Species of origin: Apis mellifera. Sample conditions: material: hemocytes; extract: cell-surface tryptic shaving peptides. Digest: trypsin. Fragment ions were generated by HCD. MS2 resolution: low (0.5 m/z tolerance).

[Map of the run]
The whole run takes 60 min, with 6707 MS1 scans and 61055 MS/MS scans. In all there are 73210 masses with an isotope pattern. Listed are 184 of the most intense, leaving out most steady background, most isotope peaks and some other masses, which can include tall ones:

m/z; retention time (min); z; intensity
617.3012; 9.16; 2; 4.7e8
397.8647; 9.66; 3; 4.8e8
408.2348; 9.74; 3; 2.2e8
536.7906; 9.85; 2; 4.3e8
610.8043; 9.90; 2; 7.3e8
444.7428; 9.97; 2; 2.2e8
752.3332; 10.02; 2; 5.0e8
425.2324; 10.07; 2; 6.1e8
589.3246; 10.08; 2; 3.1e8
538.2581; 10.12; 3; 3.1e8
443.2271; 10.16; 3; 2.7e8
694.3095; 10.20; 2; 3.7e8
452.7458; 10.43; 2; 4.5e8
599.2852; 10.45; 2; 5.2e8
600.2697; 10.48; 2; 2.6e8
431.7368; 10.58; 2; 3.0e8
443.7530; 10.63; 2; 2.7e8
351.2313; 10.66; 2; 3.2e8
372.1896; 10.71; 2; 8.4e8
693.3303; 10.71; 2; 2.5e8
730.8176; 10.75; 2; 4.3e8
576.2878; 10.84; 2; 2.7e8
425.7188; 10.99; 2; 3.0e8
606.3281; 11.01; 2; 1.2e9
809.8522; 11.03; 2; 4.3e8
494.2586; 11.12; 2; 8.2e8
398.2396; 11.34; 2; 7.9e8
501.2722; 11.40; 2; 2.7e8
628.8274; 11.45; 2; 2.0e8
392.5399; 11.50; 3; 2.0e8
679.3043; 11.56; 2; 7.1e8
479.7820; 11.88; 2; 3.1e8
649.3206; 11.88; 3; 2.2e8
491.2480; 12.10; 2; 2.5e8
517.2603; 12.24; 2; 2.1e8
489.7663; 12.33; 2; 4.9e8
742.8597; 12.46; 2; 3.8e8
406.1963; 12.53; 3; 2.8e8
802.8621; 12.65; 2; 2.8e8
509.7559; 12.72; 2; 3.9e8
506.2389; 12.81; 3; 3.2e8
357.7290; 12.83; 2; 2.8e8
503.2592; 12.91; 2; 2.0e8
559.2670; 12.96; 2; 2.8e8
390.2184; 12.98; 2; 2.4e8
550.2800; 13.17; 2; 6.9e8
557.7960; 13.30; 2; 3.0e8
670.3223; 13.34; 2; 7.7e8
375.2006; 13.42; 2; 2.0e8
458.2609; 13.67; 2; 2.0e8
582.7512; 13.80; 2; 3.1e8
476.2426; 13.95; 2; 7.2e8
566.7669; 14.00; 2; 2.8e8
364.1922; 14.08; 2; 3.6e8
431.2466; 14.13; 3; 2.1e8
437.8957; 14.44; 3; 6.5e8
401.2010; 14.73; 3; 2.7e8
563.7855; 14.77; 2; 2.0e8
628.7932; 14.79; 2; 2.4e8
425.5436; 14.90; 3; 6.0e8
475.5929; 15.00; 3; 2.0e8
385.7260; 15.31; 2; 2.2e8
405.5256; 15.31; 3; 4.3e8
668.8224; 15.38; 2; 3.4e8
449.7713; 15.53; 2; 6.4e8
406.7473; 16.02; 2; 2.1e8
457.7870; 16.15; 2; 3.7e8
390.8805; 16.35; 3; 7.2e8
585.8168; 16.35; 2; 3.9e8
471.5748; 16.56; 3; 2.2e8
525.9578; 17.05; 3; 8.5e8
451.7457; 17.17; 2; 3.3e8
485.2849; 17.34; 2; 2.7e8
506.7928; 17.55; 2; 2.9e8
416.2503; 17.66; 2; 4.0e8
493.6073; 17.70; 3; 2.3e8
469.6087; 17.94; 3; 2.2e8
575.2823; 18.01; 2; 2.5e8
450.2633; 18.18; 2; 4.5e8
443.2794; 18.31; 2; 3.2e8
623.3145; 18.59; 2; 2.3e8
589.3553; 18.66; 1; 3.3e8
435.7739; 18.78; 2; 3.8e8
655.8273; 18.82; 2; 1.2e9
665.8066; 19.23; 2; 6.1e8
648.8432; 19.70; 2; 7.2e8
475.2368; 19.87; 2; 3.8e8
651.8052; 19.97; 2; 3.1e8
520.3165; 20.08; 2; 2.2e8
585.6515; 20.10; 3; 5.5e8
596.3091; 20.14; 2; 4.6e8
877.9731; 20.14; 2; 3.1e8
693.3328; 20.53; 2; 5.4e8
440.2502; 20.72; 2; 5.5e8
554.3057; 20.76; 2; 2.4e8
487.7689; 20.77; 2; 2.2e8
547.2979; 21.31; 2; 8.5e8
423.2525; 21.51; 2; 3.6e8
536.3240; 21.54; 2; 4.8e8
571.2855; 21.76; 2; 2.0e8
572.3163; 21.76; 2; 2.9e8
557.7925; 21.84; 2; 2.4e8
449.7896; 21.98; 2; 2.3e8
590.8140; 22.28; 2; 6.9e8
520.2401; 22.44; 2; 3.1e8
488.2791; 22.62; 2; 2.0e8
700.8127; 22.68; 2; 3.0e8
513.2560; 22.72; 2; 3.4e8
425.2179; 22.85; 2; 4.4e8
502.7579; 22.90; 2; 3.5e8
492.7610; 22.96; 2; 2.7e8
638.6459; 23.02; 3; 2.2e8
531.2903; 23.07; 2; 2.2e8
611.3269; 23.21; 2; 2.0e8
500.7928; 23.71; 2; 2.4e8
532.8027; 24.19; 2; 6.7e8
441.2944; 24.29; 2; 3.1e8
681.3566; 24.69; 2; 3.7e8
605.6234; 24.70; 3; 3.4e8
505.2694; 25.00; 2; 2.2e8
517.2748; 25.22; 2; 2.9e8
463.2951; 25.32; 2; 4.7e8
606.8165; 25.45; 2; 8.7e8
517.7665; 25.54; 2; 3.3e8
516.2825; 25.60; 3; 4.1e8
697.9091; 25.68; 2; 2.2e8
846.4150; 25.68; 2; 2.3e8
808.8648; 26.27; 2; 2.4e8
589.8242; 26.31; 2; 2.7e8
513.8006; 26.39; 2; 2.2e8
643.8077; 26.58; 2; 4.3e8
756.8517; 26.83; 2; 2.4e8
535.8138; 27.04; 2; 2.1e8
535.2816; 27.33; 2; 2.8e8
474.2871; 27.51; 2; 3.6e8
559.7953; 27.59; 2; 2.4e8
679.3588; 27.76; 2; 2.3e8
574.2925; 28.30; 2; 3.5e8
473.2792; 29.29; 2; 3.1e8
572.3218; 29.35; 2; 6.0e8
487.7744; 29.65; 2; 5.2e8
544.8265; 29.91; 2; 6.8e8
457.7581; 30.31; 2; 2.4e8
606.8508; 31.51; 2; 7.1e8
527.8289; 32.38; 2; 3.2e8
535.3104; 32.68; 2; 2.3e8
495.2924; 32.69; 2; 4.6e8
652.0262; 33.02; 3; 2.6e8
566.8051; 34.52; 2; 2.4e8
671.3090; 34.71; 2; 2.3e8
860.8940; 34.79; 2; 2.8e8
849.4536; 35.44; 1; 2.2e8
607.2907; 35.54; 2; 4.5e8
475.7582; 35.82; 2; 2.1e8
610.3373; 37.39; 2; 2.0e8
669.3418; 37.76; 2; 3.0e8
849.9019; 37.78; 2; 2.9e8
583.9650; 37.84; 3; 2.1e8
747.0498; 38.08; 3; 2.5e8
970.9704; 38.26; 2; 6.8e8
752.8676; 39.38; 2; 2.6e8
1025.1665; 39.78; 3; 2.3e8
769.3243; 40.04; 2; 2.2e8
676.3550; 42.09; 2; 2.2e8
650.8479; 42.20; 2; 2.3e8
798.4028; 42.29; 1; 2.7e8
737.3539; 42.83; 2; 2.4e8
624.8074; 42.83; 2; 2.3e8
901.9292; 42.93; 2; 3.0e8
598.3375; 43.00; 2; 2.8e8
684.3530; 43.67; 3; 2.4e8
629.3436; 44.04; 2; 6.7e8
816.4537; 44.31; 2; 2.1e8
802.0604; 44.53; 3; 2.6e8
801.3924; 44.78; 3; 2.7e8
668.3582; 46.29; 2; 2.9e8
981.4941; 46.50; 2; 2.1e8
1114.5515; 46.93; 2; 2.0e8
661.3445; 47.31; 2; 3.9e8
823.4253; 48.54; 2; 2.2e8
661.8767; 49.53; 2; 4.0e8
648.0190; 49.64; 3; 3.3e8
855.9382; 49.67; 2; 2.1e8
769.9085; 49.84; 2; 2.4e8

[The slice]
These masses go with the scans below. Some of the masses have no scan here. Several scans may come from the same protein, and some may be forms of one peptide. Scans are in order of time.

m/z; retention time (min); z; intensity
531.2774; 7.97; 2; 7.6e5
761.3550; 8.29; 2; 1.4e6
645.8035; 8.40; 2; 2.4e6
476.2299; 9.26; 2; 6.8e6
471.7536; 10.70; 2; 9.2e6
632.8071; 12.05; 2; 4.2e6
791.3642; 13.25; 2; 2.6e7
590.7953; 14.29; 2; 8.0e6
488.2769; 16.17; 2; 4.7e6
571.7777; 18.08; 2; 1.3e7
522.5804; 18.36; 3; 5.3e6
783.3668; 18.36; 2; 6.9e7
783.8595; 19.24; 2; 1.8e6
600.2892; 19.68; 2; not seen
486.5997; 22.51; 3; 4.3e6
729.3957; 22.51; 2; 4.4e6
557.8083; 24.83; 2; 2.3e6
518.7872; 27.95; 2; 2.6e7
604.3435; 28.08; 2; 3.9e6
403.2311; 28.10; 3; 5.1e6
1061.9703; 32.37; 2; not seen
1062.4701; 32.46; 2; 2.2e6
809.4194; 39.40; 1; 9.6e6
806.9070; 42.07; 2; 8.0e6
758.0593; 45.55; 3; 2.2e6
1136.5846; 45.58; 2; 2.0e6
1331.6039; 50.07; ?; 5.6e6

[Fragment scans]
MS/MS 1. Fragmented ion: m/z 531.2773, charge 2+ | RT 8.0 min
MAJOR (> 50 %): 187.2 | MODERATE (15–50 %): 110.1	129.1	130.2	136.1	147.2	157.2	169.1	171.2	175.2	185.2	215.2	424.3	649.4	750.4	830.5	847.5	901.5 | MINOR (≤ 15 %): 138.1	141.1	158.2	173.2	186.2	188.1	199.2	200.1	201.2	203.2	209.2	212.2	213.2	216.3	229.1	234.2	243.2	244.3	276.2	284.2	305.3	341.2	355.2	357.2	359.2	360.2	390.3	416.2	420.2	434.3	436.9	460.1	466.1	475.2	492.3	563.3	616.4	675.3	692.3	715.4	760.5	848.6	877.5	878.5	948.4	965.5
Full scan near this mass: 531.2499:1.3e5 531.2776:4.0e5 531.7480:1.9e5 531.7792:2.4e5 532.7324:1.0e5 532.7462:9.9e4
Peak assignments: 147.2 [y1]; 305.3 [y3]; 434.3 [y4]; 649.4 [y6]; 750.4 [y7]; 847.5 [y8]; 424.3 [y8^2]; 215.2 [b2]; 129.1 [y1-18]; 416.2 [y4-18]; 830.5 [y8-17]; 187.2 [a2]; 284.2 [a3]; 848.6 [y8 M+1]
Sequences that fit:
- TLPTSQEGTK	99%
Protein: Fibrillin-2 (LOC724421, A0A7M7MVC3)

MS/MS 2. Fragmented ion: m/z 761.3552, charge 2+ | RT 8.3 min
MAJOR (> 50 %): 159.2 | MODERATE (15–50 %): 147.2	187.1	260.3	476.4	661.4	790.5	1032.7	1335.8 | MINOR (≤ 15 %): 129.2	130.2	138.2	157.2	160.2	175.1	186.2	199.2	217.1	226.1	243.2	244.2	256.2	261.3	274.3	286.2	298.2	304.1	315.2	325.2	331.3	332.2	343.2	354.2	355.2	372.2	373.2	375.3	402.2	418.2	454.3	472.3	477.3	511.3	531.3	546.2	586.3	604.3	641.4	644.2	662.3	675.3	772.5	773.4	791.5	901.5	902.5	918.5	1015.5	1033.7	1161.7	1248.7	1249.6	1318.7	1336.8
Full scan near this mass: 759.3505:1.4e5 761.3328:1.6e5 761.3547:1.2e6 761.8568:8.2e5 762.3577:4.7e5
Peak assignments: 147.2 [y1]; 260.3 [y2]; 375.3 [y3]; 476.4 [y4]; 661.4 [y6]; 790.5 [y7]; 1032.7 [y9]; 1161.7 [y10]; 1248.7 [y11]; 1335.8 [y12]; 187.1 [b2]; 274.3 [b3]; 129.2 [y1-18]; 243.2 [y2-17]; 772.5 [y7-18]; 1015.5 [y9-17]; 1318.7 [y12-17]; 256.2 [b3-18]; 343.2 [b4-18]; 472.3 [b5-18]; 586.3 [b6-18]; 159.2 [a2]; 901.5 [y8-17 or b9-17]; 477.3 [y4 M+1]; 662.3 [y6 M+1]; 791.5 [y7 M+1]; 1033.7 [y9 M+1]; 1249.6 [y11 M+1]; 1336.8 [y12 M+1]
Sequences that fit:
- SVSSENQEGQTDIK	99%
Protein: SWI/SNF-related matrix-associated actin-dependent regulator of chromatin subfamily E member 1 (412077, A0A7M7R5R3)

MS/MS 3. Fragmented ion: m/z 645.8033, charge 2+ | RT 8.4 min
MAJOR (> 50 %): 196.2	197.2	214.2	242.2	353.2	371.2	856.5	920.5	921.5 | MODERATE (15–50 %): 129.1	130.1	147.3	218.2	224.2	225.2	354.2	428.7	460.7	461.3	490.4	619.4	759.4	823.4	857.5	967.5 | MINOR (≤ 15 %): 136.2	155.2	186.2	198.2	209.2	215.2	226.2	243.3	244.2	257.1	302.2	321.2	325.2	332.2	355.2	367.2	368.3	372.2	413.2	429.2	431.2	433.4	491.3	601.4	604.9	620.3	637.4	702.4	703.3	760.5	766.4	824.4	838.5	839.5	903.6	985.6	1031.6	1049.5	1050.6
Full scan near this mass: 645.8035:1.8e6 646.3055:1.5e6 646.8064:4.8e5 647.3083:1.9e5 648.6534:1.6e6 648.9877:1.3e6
Peak assignments: 147.3 [y1]; 218.2 [y2]; 332.2 [y3]; 433.4 [y4]; 490.4 [y5]; 619.4 [y6]; 766.4 [y7]; 823.4 [y8]; 920.5 [y9]; 460.7 [y9^2]; 1049.5 [y10]; 242.2 [b2]; 371.2 [b3]; 129.1 [y1-18]; 601.4 [y6-18]; 903.6 [y9-17]; 224.2 [b2-18]; 353.2 [b3-18]; 214.2 [a2]; 372.2 [b3 M+1]; 491.3 [y5 M+1]; 620.3 [y6 M+1]; 824.4 [y8 M+1]; 921.5 [y9 M+1]; 1050.6 [y10 M+1]
Sequences that fit:
- QLEPGM(ox)EGTNAK	99%
Protein: Fibrillin-2 (LOC724421, A0A7M7MVC3)

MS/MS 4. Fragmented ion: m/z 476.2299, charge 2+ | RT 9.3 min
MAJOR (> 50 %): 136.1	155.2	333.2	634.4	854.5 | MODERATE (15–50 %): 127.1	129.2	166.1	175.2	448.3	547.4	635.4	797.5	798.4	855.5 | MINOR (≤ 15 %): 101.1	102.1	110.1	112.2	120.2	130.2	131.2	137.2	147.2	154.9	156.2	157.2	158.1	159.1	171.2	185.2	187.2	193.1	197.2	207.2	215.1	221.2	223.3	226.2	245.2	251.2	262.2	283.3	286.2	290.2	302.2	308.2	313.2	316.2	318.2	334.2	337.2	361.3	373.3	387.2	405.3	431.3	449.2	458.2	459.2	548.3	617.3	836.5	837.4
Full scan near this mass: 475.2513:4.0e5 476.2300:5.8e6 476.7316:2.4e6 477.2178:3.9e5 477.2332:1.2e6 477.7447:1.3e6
Peak assignments: 175.2 [y1]; 262.2 [y2]; 333.2 [y3]; 448.3 [y4]; 547.4 [y5]; 634.4 [y6]; 797.5 [y7]; 854.5 [y8]; 155.2 [b2]; 318.2 [b3]; 405.3 [b4]; 158.1 [y1-17]; 245.2 [y2-17]; 316.2 [y3-17]; 431.3 [y4-17]; 617.3 [y6-17]; 836.5 [y8-18]; 837.4 [y8-17]; 387.2 [b4-18]; 127.1 [a2]; 290.2 [a3]; 136.1 [immonium Y]; 449.2 [y4 M+1]; 548.3 [y5 M+1]; 635.4 [y6 M+1]; 798.4 [y7 M+1]; 855.5 [y8 M+1]
Sequences that fit:
- PGYSVDASR	99%
Protein: Fibrillin-2 (LOC724421, A0A7M7MVC3)

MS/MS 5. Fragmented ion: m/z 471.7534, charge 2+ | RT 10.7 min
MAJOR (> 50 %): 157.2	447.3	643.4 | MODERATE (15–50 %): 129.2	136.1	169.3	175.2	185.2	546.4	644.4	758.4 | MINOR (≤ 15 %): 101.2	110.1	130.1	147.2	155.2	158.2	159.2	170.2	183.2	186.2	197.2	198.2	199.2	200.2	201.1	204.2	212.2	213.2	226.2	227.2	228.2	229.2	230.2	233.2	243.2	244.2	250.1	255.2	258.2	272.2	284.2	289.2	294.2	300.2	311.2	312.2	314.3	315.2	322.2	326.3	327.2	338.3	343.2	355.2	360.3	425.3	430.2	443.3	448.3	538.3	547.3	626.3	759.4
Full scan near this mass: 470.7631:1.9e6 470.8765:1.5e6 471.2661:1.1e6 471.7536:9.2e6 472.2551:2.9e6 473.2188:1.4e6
Peak assignments: 175.2 [y1]; 289.2 [y2]; 360.3 [y3]; 447.3 [y4]; 546.4 [y5]; 643.4 [y6]; 322.2 [y6^2]; 758.4 [y7]; 185.2 [b2]; 300.2 [b3]; 343.2 [y3-17]; 430.2 [y4-17]; 626.3 [y6-17]; 157.2 [a2 or y1-18]; 272.2 [a3 or y2-17]; 448.3 [y4 M+1]; 547.3 [y5 M+1]; 644.4 [y6 M+1]; 759.4 [y7 M+1]
Sequences that fit:
- ALDPVSANR	99%
Protein: Fibrillin-2 (LOC724421, A0A7M7MVC3)

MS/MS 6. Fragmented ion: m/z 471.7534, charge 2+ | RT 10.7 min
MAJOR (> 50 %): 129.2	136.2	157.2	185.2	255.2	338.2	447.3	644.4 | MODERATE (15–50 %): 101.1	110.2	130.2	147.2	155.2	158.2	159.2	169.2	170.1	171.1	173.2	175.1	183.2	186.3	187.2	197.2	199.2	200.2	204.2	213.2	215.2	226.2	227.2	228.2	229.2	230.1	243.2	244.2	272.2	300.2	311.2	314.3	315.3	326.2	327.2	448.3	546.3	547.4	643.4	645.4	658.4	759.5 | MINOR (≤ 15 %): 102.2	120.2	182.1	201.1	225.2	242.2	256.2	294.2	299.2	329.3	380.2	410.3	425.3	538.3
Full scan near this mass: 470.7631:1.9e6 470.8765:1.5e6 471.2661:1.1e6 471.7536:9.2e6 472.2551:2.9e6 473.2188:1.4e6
The same precursor as scan 5 and at about the same time. Recurring here: that scan's b2, b3, y1, y4, y5 and y6.
Peak assignments: 175.1 [y1]; 447.3 [y4]; 546.3 [y5]; 643.4 [y6]; 185.2 [b2]; 300.2 [b3]; 157.2 [a2]; 272.2 [a3 or y2-17]
Sequences that fit:
- ALDPVSANR	99%
Protein: Fibrillin-2 (LOC724421, A0A7M7MVC3)

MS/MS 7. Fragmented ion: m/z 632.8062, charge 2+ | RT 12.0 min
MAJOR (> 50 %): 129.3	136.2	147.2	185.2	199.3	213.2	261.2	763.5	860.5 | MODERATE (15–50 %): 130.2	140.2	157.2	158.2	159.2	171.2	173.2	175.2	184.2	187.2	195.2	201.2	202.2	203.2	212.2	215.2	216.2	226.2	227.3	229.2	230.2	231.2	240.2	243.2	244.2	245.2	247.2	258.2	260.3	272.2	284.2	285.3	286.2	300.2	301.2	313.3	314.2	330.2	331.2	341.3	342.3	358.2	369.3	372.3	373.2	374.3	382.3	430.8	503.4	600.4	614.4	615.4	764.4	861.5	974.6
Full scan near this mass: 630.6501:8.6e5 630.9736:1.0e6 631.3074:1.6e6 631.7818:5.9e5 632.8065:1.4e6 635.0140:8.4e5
Peak assignments: 147.2 [y1]; 261.2 [y2]; 503.4 [y4]; 763.5 [y6]; 382.3 [y6^2]; 860.5 [y7]; 430.8 [y7^2]; 231.2 [b2]; 243.2 [y2-18]; 372.3 [y3-18]; 213.2 [b2-18]; 300.2 [b3-18]; 203.2 [a2]; 136.2 [immonium Y]; 764.4 [y6 M+1]; 861.5 [y7 M+1]
Sequences that fit:
- ETSSPPYIENK	99%
Protein: SWI/SNF-related matrix-associated actin-dependent regulator of chromatin subfamily E member 1 (412077, A0A7M7R5R3)

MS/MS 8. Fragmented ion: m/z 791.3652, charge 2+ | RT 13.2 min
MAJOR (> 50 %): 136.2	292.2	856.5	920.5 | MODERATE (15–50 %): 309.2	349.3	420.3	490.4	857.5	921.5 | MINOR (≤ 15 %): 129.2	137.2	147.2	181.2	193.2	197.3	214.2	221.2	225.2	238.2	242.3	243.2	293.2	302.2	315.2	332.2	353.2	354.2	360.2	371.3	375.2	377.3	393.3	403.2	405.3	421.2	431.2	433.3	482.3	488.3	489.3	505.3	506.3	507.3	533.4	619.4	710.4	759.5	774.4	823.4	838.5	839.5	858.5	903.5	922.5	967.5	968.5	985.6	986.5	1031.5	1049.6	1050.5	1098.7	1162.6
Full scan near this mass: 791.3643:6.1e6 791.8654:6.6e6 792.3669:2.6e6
Against scan 3, the neutral mass is about 291.12 Da heavier. The peaks in common include scan 3's y1, y3, y4, y5, y6, y8, y9 and y10. Moved by the same mass: that scan's b2 to 533.4 (b5 here).
Peak assignments: 147.2 [y1]; 332.2 [y3]; 433.3 [y4]; 490.4 [y5]; 619.4 [y6]; 823.4 [y8]; 920.5 [y9]; 1049.6 [y10]; 1162.6 [y11]; 292.2 [b3]; 420.3 [b4]; 533.4 [b5]; 759.5 [b7]; 315.2 [y3-17]; 903.5 [y9-17]; 1031.5 [y10-18]; 403.2 [b4-17]; 505.3 [a5]; 136.2 [immonium Y]; 421.2 [b4 M+1]; 921.5 [y9 M+1]; 1050.5 [y10 M+1]
Sequences that fit:
- AGYQLEPGM(ox)EGTNAK	99%
Protein: Fibrillin-2 (LOC724421, A0A7M7MVC3)

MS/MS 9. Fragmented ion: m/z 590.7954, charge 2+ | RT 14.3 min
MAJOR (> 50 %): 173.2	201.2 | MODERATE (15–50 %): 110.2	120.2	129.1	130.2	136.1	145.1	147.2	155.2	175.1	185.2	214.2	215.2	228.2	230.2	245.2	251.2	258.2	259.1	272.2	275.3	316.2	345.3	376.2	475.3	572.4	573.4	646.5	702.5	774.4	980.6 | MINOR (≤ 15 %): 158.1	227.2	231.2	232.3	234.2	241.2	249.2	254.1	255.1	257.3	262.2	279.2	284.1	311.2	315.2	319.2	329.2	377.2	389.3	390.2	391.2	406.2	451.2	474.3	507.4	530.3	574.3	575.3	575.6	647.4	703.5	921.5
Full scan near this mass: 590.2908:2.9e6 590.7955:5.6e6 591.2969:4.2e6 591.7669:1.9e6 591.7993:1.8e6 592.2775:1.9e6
Peak assignments: 147.2 [y1]; 275.3 [y2]; 376.2 [y3]; 475.3 [y4]; 702.5 [y6]; 980.6 [y8]; 201.2 [b2]; 316.2 [b3]; 129.1 [y1-18]; 258.2 [y2-17]; 572.4 [y5-17]; 173.2 [a2]; 451.2 [a4]; 136.1 [immonium Y]; 377.2 [y3 M+1]; 703.5 [y6 M+1]
Sequences that fit:
- AEDYINVTQK	99%
Protein: Ribosome-recycling factor, mitochondrial (LOC411482, A0A7M7L6D9)

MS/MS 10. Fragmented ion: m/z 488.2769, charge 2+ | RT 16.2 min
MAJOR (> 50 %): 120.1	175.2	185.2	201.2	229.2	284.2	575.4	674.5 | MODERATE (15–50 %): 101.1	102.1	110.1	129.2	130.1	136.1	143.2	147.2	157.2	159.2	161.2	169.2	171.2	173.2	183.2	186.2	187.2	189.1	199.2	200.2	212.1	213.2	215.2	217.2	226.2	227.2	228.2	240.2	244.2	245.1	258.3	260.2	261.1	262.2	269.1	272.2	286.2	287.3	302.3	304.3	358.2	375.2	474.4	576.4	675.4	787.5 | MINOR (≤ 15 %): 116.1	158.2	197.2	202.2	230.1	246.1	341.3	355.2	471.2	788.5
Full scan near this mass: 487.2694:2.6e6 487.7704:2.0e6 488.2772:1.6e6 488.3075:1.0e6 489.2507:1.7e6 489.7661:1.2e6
Peak assignments: 175.2 [y1]; 304.3 [y2]; 474.4 [y4]; 575.4 [y5]; 674.5 [y6]; 787.5 [y7]; 189.1 [b2]; 302.3 [b3]; 157.2 [y1-18]; 286.2 [y2-18]; 171.2 [b2-18]; 284.2 [b3-18]; 161.2 [a2]; 576.4 [y5 M+1]; 675.4 [y6 M+1]; 788.5 [y7 M+1]
Sequences that fit:
- TSLVTAVER	98%
Protein: Uncharacterized protein LOC100578472 (100578472, A0A7M7GIN3)

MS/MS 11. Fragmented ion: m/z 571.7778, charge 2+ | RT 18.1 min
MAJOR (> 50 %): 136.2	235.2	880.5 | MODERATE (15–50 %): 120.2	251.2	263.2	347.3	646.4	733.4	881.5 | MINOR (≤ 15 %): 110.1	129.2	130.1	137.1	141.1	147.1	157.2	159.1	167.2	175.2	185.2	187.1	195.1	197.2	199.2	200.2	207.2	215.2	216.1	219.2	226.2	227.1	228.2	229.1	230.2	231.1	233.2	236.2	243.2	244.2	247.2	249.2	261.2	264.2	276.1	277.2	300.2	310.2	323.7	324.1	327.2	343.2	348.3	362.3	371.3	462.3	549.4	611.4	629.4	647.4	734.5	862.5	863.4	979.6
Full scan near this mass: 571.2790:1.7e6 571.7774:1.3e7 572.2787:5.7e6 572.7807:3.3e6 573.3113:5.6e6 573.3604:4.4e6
Peak assignments: 175.2 [y1]; 276.1 [y2]; 347.3 [y3]; 462.3 [y4]; 549.4 [y5]; 646.4 [y6]; 323.7 [y6^2]; 733.4 [y7]; 880.5 [y8]; 979.6 [y9]; 263.2 [b2]; 157.2 [y1-18]; 629.4 [y6-17]; 862.5 [y8-18]; 235.2 [a2]; 120.2 [immonium F]; 647.4 [y6 M+1]; 734.5 [y7 M+1]; 881.5 [y8 M+1]
Sequences that fit:
- YVFSPSDATR	99%
Protein: Fibrillin-2 (LOC724421, A0A7M7MVC3)

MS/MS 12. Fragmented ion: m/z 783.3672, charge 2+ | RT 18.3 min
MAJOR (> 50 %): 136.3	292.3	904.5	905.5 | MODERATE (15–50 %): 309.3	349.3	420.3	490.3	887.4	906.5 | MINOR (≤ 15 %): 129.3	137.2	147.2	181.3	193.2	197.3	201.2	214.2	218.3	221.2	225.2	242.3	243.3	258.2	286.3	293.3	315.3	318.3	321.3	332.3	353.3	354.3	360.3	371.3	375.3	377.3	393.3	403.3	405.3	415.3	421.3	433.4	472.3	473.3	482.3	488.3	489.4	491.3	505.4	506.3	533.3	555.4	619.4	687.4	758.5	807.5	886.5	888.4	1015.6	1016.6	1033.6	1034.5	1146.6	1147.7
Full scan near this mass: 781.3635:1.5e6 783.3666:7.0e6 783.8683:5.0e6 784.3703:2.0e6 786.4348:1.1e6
Against scan 8, this peptide measures about 16.00 Da lighter. Shared peaks include scan 8's b3, b4, b5, y1, y3, y4, y5 and y6. Shifted by that mass: scan 8's y8 to 807.5, y9 to 904.5, y10 to 1033.6, y11 to 1146.6.
Peak assignments: 147.2 [y1]; 218.3 [y2]; 332.3 [y3]; 433.4 [y4]; 490.3 [y5]; 619.4 [y6]; 807.5 [y8]; 904.5 [y9]; 1033.6 [y10]; 1146.6 [y11]; 292.3 [b3]; 420.3 [b4]; 533.3 [b5]; 201.2 [y2-17]; 315.3 [y3-17]; 415.3 [y4-18]; 472.3 [y5-18]; 886.5 [y9-18]; 1015.6 [y10-18]; 403.3 [b4-17]; 505.4 [a5]; 136.3 [immonium Y]; 491.3 [y5 M+1]; 905.5 [y9 M+1]; 1034.5 [y10 M+1]; 1147.7 [y11 M+1]
Sequences that fit:
- AGYQLEPGMEGTNAK	99%
Protein: Fibrillin-2 (LOC724421, A0A7M7MVC3)

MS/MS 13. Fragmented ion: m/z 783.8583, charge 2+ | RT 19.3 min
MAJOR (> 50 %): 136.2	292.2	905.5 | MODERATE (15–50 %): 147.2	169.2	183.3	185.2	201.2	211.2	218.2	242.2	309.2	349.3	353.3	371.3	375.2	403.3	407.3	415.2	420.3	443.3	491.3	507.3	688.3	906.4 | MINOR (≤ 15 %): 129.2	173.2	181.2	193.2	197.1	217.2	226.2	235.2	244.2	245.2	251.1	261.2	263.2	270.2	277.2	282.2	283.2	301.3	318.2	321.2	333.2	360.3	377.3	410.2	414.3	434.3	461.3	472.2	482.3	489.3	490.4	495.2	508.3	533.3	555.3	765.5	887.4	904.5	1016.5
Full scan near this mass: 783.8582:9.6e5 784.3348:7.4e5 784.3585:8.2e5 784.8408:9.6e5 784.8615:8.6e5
Against scan 12, this peptide measures about 0.98 Da heavier. Shared peaks include scan 12's b3, b4, b5, y1 and y2.
Peak assignments: 147.2 [y1]; 218.2 [y2]; 333.2 [y3]; 434.3 [y4]; 491.3 [y5]; 905.5 [y9]; 292.2 [b3]; 420.3 [b4]; 533.3 [b5]; 201.2 [y2-17]; 887.4 [y9-18]; 1016.5 [y10-18]; 403.3 [b4-17]; 129.2 [b2 or y1-18]; 136.2 [immonium Y]; 906.4 [y9 M+1]
Sequences that fit:
- AGYQLEPGMEGTN(deam)AK	95%
Protein: Fibrillin-2 (LOC724421, A0A7M7MVC3)

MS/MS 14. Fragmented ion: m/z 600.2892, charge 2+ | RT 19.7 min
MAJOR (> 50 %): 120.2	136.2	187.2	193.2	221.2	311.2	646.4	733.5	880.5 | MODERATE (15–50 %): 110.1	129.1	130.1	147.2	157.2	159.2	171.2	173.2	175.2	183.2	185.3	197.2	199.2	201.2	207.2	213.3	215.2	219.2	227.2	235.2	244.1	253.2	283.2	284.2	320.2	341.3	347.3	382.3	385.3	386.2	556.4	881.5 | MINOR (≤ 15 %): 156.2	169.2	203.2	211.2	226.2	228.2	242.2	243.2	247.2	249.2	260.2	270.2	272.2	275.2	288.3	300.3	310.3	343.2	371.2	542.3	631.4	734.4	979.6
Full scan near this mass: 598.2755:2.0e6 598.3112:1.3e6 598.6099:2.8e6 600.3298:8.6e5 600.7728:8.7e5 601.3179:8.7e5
Relative to scan 11, this peptide measures about 57.02 Da heavier. The peaks in common include that scan's y1, y3, y6, y7, y8 and y9. Shifted by that mass: that scan's b2 to 320.2 (b3 here).
Peak assignments: 175.2 [y1]; 347.3 [y3]; 275.2 [y5^2]; 646.4 [y6]; 733.5 [y7]; 880.5 [y8]; 979.6 [y9]; 221.2 [b2]; 320.2 [b3]; 157.2 [y1-18]; 203.2 [b2-18]; 193.2 [a2]; 120.2 [immonium F]; 136.2 [immonium Y]; 734.4 [y7 M+1]; 881.5 [y8 M+1]
Sequences that fit:
- GYVFSPSDATR	99%
Protein: Fibrillin-2 (LOC724421, A0A7M7MVC3)

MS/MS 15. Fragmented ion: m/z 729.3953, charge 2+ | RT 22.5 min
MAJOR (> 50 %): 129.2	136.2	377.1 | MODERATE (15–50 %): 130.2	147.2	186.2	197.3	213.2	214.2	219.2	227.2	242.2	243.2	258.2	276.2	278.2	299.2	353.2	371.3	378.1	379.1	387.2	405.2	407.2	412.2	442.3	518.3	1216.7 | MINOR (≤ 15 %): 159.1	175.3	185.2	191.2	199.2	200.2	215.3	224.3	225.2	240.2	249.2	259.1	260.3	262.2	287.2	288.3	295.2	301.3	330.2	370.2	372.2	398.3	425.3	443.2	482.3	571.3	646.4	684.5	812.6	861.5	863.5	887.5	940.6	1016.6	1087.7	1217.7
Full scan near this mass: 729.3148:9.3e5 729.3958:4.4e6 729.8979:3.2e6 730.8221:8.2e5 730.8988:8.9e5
Peak assignments: 147.2 [y1]; 276.2 [y2]; 405.2 [y3]; 518.3 [y4]; 646.4 [y5]; 887.5 [y7]; 1016.6 [y8]; 1087.7 [y9]; 1216.7 [y10]; 242.2 [b2]; 371.3 [b3]; 442.3 [b4]; 571.3 [b5]; 684.5 [b6]; 812.6 [b7]; 940.6 [b8]; 129.2 [y1-18]; 258.2 [y2-18]; 387.2 [y3-18]; 224.3 [b2-18]; 225.2 [b2-17]; 353.2 [b3-18]; 425.3 [b4-17]; 214.2 [a2]; 1217.7 [y10 M+1]
Sequences that fit:
- KLEAELQQIEEK	99%
Protein: SWI/SNF-related matrix-associated actin-dependent regulator of chromatin subfamily E member 1 (412077, A0A7M7R5R3)

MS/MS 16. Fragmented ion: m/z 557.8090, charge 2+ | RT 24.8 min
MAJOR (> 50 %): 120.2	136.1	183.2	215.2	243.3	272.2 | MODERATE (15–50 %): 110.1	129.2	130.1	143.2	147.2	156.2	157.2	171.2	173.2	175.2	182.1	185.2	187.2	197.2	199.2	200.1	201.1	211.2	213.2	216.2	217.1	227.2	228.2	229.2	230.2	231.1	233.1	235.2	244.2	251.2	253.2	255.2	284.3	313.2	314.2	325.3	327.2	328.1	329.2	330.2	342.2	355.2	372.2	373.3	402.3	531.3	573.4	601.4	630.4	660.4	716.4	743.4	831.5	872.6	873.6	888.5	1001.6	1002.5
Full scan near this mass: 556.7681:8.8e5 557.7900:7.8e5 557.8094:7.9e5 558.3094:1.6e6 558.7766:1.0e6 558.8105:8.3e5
Peak assignments: 175.2 [y1]; 402.3 [y3]; 531.3 [y4]; 630.4 [y5]; 743.4 [y6]; 872.6 [y7]; 1001.6 [y8]; 243.3 [b2]; 372.2 [b3]; 157.2 [y1-18]; 272.2 [y2-17]; 215.2 [a2]; 873.6 [y7 M+1]; 1002.5 [y8 M+1]
Sequences that fit:
- LEELVEINR	99%
Protein: Ribosome-recycling factor, mitochondrial (LOC411482, A0A7M7L6D9)

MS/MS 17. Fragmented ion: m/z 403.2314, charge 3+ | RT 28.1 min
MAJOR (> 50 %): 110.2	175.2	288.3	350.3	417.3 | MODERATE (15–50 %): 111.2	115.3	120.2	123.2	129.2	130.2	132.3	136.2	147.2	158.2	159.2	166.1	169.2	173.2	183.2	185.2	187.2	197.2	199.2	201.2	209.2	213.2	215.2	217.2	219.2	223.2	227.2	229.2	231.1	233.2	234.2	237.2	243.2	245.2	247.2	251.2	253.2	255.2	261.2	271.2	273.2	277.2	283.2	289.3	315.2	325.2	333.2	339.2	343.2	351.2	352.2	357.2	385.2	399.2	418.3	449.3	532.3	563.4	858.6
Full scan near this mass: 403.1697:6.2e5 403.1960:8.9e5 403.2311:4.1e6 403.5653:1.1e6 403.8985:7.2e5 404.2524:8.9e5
Peak assignments: 175.2 [y1]; 288.3 [y2]; 417.3 [y3]; 209.2 [y3^2]; 532.3 [y4]; 858.6 [y7]; 213.2 [b2]; 350.3 [b3]; 449.3 [b4]; 563.4 [b5]; 271.2 [y2-17]; 399.2 [y3-18]; 273.2 [b5-18^2]; 185.2 [a2]; 110.2 [immonium H]; 418.3 [y3 M+1]
Sequences that fit:
- VIHVNLDEIR	99%
Protein: Ribosome-recycling factor, mitochondrial (LOC411482, A0A7M7L6D9)

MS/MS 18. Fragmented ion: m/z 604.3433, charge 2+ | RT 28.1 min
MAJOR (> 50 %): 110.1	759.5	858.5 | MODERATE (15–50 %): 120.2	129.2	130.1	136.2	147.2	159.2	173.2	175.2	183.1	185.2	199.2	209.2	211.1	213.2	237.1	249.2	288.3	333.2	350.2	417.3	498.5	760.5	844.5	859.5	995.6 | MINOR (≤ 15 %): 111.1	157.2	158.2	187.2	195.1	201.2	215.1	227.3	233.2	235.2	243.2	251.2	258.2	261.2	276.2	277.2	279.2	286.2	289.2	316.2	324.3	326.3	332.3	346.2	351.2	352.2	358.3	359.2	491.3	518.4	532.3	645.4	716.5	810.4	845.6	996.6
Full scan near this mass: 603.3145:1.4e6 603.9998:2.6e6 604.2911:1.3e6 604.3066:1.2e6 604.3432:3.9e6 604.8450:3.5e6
Same neutral mass as scan 17, in a different charge state and at about the same time. Shared peaks include scan 17's b2, b3, y1, y2, y3, y4 and y7.
Peak assignments: 175.2 [y1]; 288.3 [y2]; 417.3 [y3]; 532.3 [y4]; 645.4 [y5]; 759.5 [y6]; 858.5 [y7]; 995.6 [y8]; 498.5 [y8^2]; 213.2 [b2]; 350.2 [b3]; 157.2 [y1-18]; 195.1 [b2-18]; 332.3 [b3-18]; 185.2 [a2]; 110.1 [immonium H]; 351.2 [b3 M+1]; 760.5 [y6 M+1]; 859.5 [y7 M+1]; 996.6 [y8 M+1]
Sequences that fit:
- VIHVNLDEIR	99%
Protein: Ribosome-recycling factor, mitochondrial (LOC411482, A0A7M7L6D9)

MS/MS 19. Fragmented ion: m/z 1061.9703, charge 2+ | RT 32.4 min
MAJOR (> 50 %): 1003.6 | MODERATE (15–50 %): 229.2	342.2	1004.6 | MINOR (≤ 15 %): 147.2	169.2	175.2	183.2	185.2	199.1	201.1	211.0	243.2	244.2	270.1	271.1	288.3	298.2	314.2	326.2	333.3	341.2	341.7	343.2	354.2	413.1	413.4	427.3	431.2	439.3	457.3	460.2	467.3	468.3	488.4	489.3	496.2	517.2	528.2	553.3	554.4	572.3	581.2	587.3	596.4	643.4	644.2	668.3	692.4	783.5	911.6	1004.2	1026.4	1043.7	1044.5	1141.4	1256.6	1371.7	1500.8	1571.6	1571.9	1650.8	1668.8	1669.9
Peak assignments: 147.2 [y1]; 333.3 [y3]; 496.2 [y4]; 553.3 [y5]; 668.3 [y6]; 783.5 [y7]; 911.6 [y8]; 1026.4 [y9]; 1141.4 [y10]; 1256.6 [y11]; 1371.7 [y12]; 1500.8 [y13]; 1571.6 [y14]; 1668.8 [y15]; 229.2 [b2]; 342.2 [b3]; 1650.8 [y15-18]; 201.1 [a2]; 314.2 [a3]; 427.3 [a4]; 554.4 [y5 M+1]; 1669.9 [y15 M+1]
Sequences that fit:
- IDILPAEDDDDQDDGYSVK	99%
Protein: SWI/SNF-related matrix-associated actin-dependent regulator of chromatin subfamily E member 1 (412077, A0A7M7R5R3)

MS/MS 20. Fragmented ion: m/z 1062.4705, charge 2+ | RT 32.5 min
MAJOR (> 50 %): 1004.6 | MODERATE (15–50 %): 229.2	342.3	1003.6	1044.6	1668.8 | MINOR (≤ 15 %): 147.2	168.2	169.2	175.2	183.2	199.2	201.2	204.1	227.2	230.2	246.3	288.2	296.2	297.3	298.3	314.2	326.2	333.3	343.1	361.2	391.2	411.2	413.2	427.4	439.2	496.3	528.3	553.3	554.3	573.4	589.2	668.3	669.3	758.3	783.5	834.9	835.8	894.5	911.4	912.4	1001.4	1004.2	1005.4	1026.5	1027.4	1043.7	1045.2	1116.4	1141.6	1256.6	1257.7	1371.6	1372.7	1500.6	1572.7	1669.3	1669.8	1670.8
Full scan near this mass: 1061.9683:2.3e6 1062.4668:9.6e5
Peak assignments: 147.2 [y1]; 246.3 [y2]; 333.3 [y3]; 496.3 [y4]; 553.3 [y5]; 668.3 [y6]; 783.5 [y7]; 911.4 [y8]; 1026.5 [y9]; 1141.6 [y10]; 1256.6 [y11]; 1371.6 [y12]; 1500.6 [y13]; 1668.8 [y15]; 834.9 [y15^2]; 229.2 [b2]; 342.3 [b3]; 894.5 [y8-17]; 201.2 [a2]; 314.2 [a3]; 427.4 [a4]; 669.3 [y6 M+1]; 1027.4 [y9 M+1]; 1257.7 [y11 M+1]; 1372.7 [y12 M+1]
Sequences that fit:
- IDILPAEDDDDQDDGYSVK via the M+1 peak	99%
Protein: SWI/SNF-related matrix-associated actin-dependent regulator of chromatin subfamily E member 1 (412077, A0A7M7R5R3)

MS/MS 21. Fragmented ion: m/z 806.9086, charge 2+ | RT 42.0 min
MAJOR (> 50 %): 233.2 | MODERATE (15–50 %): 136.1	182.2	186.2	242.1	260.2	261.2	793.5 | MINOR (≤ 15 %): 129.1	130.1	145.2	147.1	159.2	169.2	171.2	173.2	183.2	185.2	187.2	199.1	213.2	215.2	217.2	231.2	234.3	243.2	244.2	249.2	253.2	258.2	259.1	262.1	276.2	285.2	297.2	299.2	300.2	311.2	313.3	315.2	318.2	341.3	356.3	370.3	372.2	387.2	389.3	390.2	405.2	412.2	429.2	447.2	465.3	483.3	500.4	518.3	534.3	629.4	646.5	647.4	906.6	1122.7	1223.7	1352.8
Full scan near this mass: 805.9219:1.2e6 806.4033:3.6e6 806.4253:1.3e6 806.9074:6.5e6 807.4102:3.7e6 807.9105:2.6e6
Peak assignments: 147.1 [y1]; 260.2 [y2]; 389.3 [y3]; 518.3 [y4]; 646.5 [y5]; 793.5 [y6]; 906.6 [y7]; 1122.7 [y9]; 1223.7 [y10]; 1352.8 [y11]; 261.2 [b2]; 390.2 [b3]; 129.1 [y1-18]; 242.1 [y2-18]; 500.4 [y4-18]; 629.4 [y5-17]; 233.2 [a2]
Sequences that fit:
- FIETSEIFQEELK	99%
Protein: SWI/SNF-related matrix-associated actin-dependent regulator of chromatin subfamily E member 1 (412077, A0A7M7R5R3)

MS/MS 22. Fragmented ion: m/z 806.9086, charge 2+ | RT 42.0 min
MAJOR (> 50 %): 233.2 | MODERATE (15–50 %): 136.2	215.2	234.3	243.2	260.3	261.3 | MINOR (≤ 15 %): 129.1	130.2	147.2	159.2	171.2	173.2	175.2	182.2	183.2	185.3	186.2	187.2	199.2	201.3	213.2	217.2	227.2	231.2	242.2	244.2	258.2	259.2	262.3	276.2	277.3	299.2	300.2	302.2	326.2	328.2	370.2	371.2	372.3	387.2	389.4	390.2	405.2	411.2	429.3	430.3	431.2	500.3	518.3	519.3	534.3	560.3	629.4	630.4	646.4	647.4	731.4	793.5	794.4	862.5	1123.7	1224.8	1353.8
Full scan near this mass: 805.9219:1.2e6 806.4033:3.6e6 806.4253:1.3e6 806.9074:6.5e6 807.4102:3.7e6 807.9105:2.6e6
Same precursor as scan 21 and at about the same time. Recurring here: scan 21's b2, b3, y1, y2, y3, y4, y5 and y6.
Peak assignments: 147.2 [y1]; 260.3 [y2]; 389.4 [y3]; 518.3 [y4]; 646.4 [y5]; 793.5 [y6]; 261.3 [b2]; 390.2 [b3]; 1224.8 [b10]; 1353.8 [b11]; 129.1 [y1-18]; 242.2 [y2-18]; 629.4 [y5-17]; 560.3 [b5-18]; 233.2 [a2]; 243.2 [b2-18 or y2-17]
Sequences that fit:
- FIETSEIFQEELK	99%
Protein: SWI/SNF-related matrix-associated actin-dependent regulator of chromatin subfamily E member 1 (412077, A0A7M7R5R3)

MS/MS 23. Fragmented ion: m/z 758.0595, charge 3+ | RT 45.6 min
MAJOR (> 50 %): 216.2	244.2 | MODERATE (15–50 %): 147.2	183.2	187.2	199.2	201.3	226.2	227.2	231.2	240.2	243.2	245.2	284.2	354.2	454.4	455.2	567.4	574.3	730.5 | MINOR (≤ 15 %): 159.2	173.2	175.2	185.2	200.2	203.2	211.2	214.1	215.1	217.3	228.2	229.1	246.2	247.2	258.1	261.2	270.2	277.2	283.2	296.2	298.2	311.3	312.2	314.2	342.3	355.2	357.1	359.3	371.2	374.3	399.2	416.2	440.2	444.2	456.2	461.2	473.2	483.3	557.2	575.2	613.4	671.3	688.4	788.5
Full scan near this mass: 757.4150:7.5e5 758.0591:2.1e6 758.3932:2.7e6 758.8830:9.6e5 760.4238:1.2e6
Peak assignments: 147.2 [y1]; 244.2 [y2]; 454.4 [y4]; 567.4 [y5]; 730.5 [y6]; 216.2 [b2]; 461.2 [b4]; 574.3 [b5]; 688.4 [b6]; 226.2 [y2-18]; 199.2 [b2-17]; 444.2 [b4-17]; 557.2 [b5-17]; 575.2 [b5 M+1]
Sequences that fit:
- SQMNLNPQQEGTTIYIPIPK	99%
Protein: Ribosome-recycling factor, mitochondrial (LOC411482, A0A7M7L6D9)

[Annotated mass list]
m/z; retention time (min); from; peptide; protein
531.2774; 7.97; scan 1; TLPTSQEGTK; Fibrillin-2 (A0A7M7MVC3)
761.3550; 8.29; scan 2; SVSSENQEGQTDIK; SWI/SNF-related matrix-associated actin-dependent regulator of chromatin subfamily E member 1 (A0A7M7R5R3)
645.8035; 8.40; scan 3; QLEPGM(ox)EGTNAK; Fibrillin-2 (A0A7M7MVC3)
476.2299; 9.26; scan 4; PGYSVDASR; Fibrillin-2 (A0A7M7MVC3)
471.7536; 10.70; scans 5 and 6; ALDPVSANR; Fibrillin-2 (A0A7M7MVC3)
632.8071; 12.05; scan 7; ETSSPPYIENK; SWI/SNF-related matrix-associated actin-dependent regulator of chromatin subfamily E member 1 (A0A7M7R5R3)
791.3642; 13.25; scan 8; AGYQLEPGM(ox)EGTNAK; Fibrillin-2 (A0A7M7MVC3)
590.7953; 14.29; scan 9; AEDYINVTQK; Ribosome-recycling factor, mitochondrial (A0A7M7L6D9)
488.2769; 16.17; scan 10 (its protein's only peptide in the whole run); TSLVTAVER; Uncharacterized protein LOC100578472 (A0A7M7GIN3) (rests on one peptide)
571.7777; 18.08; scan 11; YVFSPSDATR; Fibrillin-2 (A0A7M7MVC3)
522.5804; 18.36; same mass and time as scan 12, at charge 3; AGYQLEPGMEGTNAK; Fibrillin-2 (A0A7M7MVC3)
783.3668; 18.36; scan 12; AGYQLEPGMEGTNAK; Fibrillin-2 (A0A7M7MVC3)
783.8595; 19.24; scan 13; AGYQLEPGMEGTN(deam)AK; Fibrillin-2 (A0A7M7MVC3)
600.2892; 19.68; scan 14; GYVFSPSDATR; Fibrillin-2 (A0A7M7MVC3)
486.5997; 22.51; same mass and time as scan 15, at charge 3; KLEAELQQIEEK; SWI/SNF-related matrix-associated actin-dependent regulator of chromatin subfamily E member 1 (A0A7M7R5R3)
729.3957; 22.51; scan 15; KLEAELQQIEEK; SWI/SNF-related matrix-associated actin-dependent regulator of chromatin subfamily E member 1 (A0A7M7R5R3)
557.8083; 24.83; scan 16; LEELVEINR; Ribosome-recycling factor, mitochondrial (A0A7M7L6D9)
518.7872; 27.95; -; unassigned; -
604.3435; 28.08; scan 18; VIHVNLDEIR; Ribosome-recycling factor, mitochondrial (A0A7M7L6D9)
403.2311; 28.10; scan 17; VIHVNLDEIR; Ribosome-recycling factor, mitochondrial (A0A7M7L6D9)
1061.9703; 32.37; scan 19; IDILPAEDDDDQDDGYSVK; SWI/SNF-related matrix-associated actin-dependent regulator of chromatin subfamily E member 1 (A0A7M7R5R3)
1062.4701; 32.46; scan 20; IDILPAEDDDDQDDGYSVK via the M+1 peak; SWI/SNF-related matrix-associated actin-dependent regulator of chromatin subfamily E member 1 (A0A7M7R5R3)
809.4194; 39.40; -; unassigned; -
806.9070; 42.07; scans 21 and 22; FIETSEIFQEELK; SWI/SNF-related matrix-associated actin-dependent regulator of chromatin subfamily E member 1 (A0A7M7R5R3)
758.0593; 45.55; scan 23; SQMNLNPQQEGTTIYIPIPK; Ribosome-recycling factor, mitochondrial (A0A7M7L6D9)
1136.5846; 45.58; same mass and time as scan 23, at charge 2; SQMNLNPQQEGTTIYIPIPK; Ribosome-recycling factor, mitochondrial (A0A7M7L6D9)
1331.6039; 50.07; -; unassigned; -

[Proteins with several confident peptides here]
- Scans 1, 3, 4, 5, 6, 8, 11, 12, 13 and 14: 7 peptides of Fibrillin-2 (LOC724421, A0A7M7MVC3). These scans cover residues 72-81, 191-205, 333-341, 365-373 and 603-613 of its 2597 residues.
- Scans 2, 7, 15, 19, 20, 21 and 22: 5 peptides of SWI/SNF-related matrix-associated actin-dependent regulator of chromatin subfamily E member 1 (412077, A0A7M7R5R3). These scans cover residues 193-211, 262-273, 281-293, 382-392 and 701-714 of its 718 residues.
- Scans 9, 16, 17, 18 and 23: 4 peptides of Ribosome-recycling factor, mitochondrial (LOC411482, A0A7M7L6D9). These scans cover residues 57-66, 116-124, 150-169 and 218-227 of its 247 residues.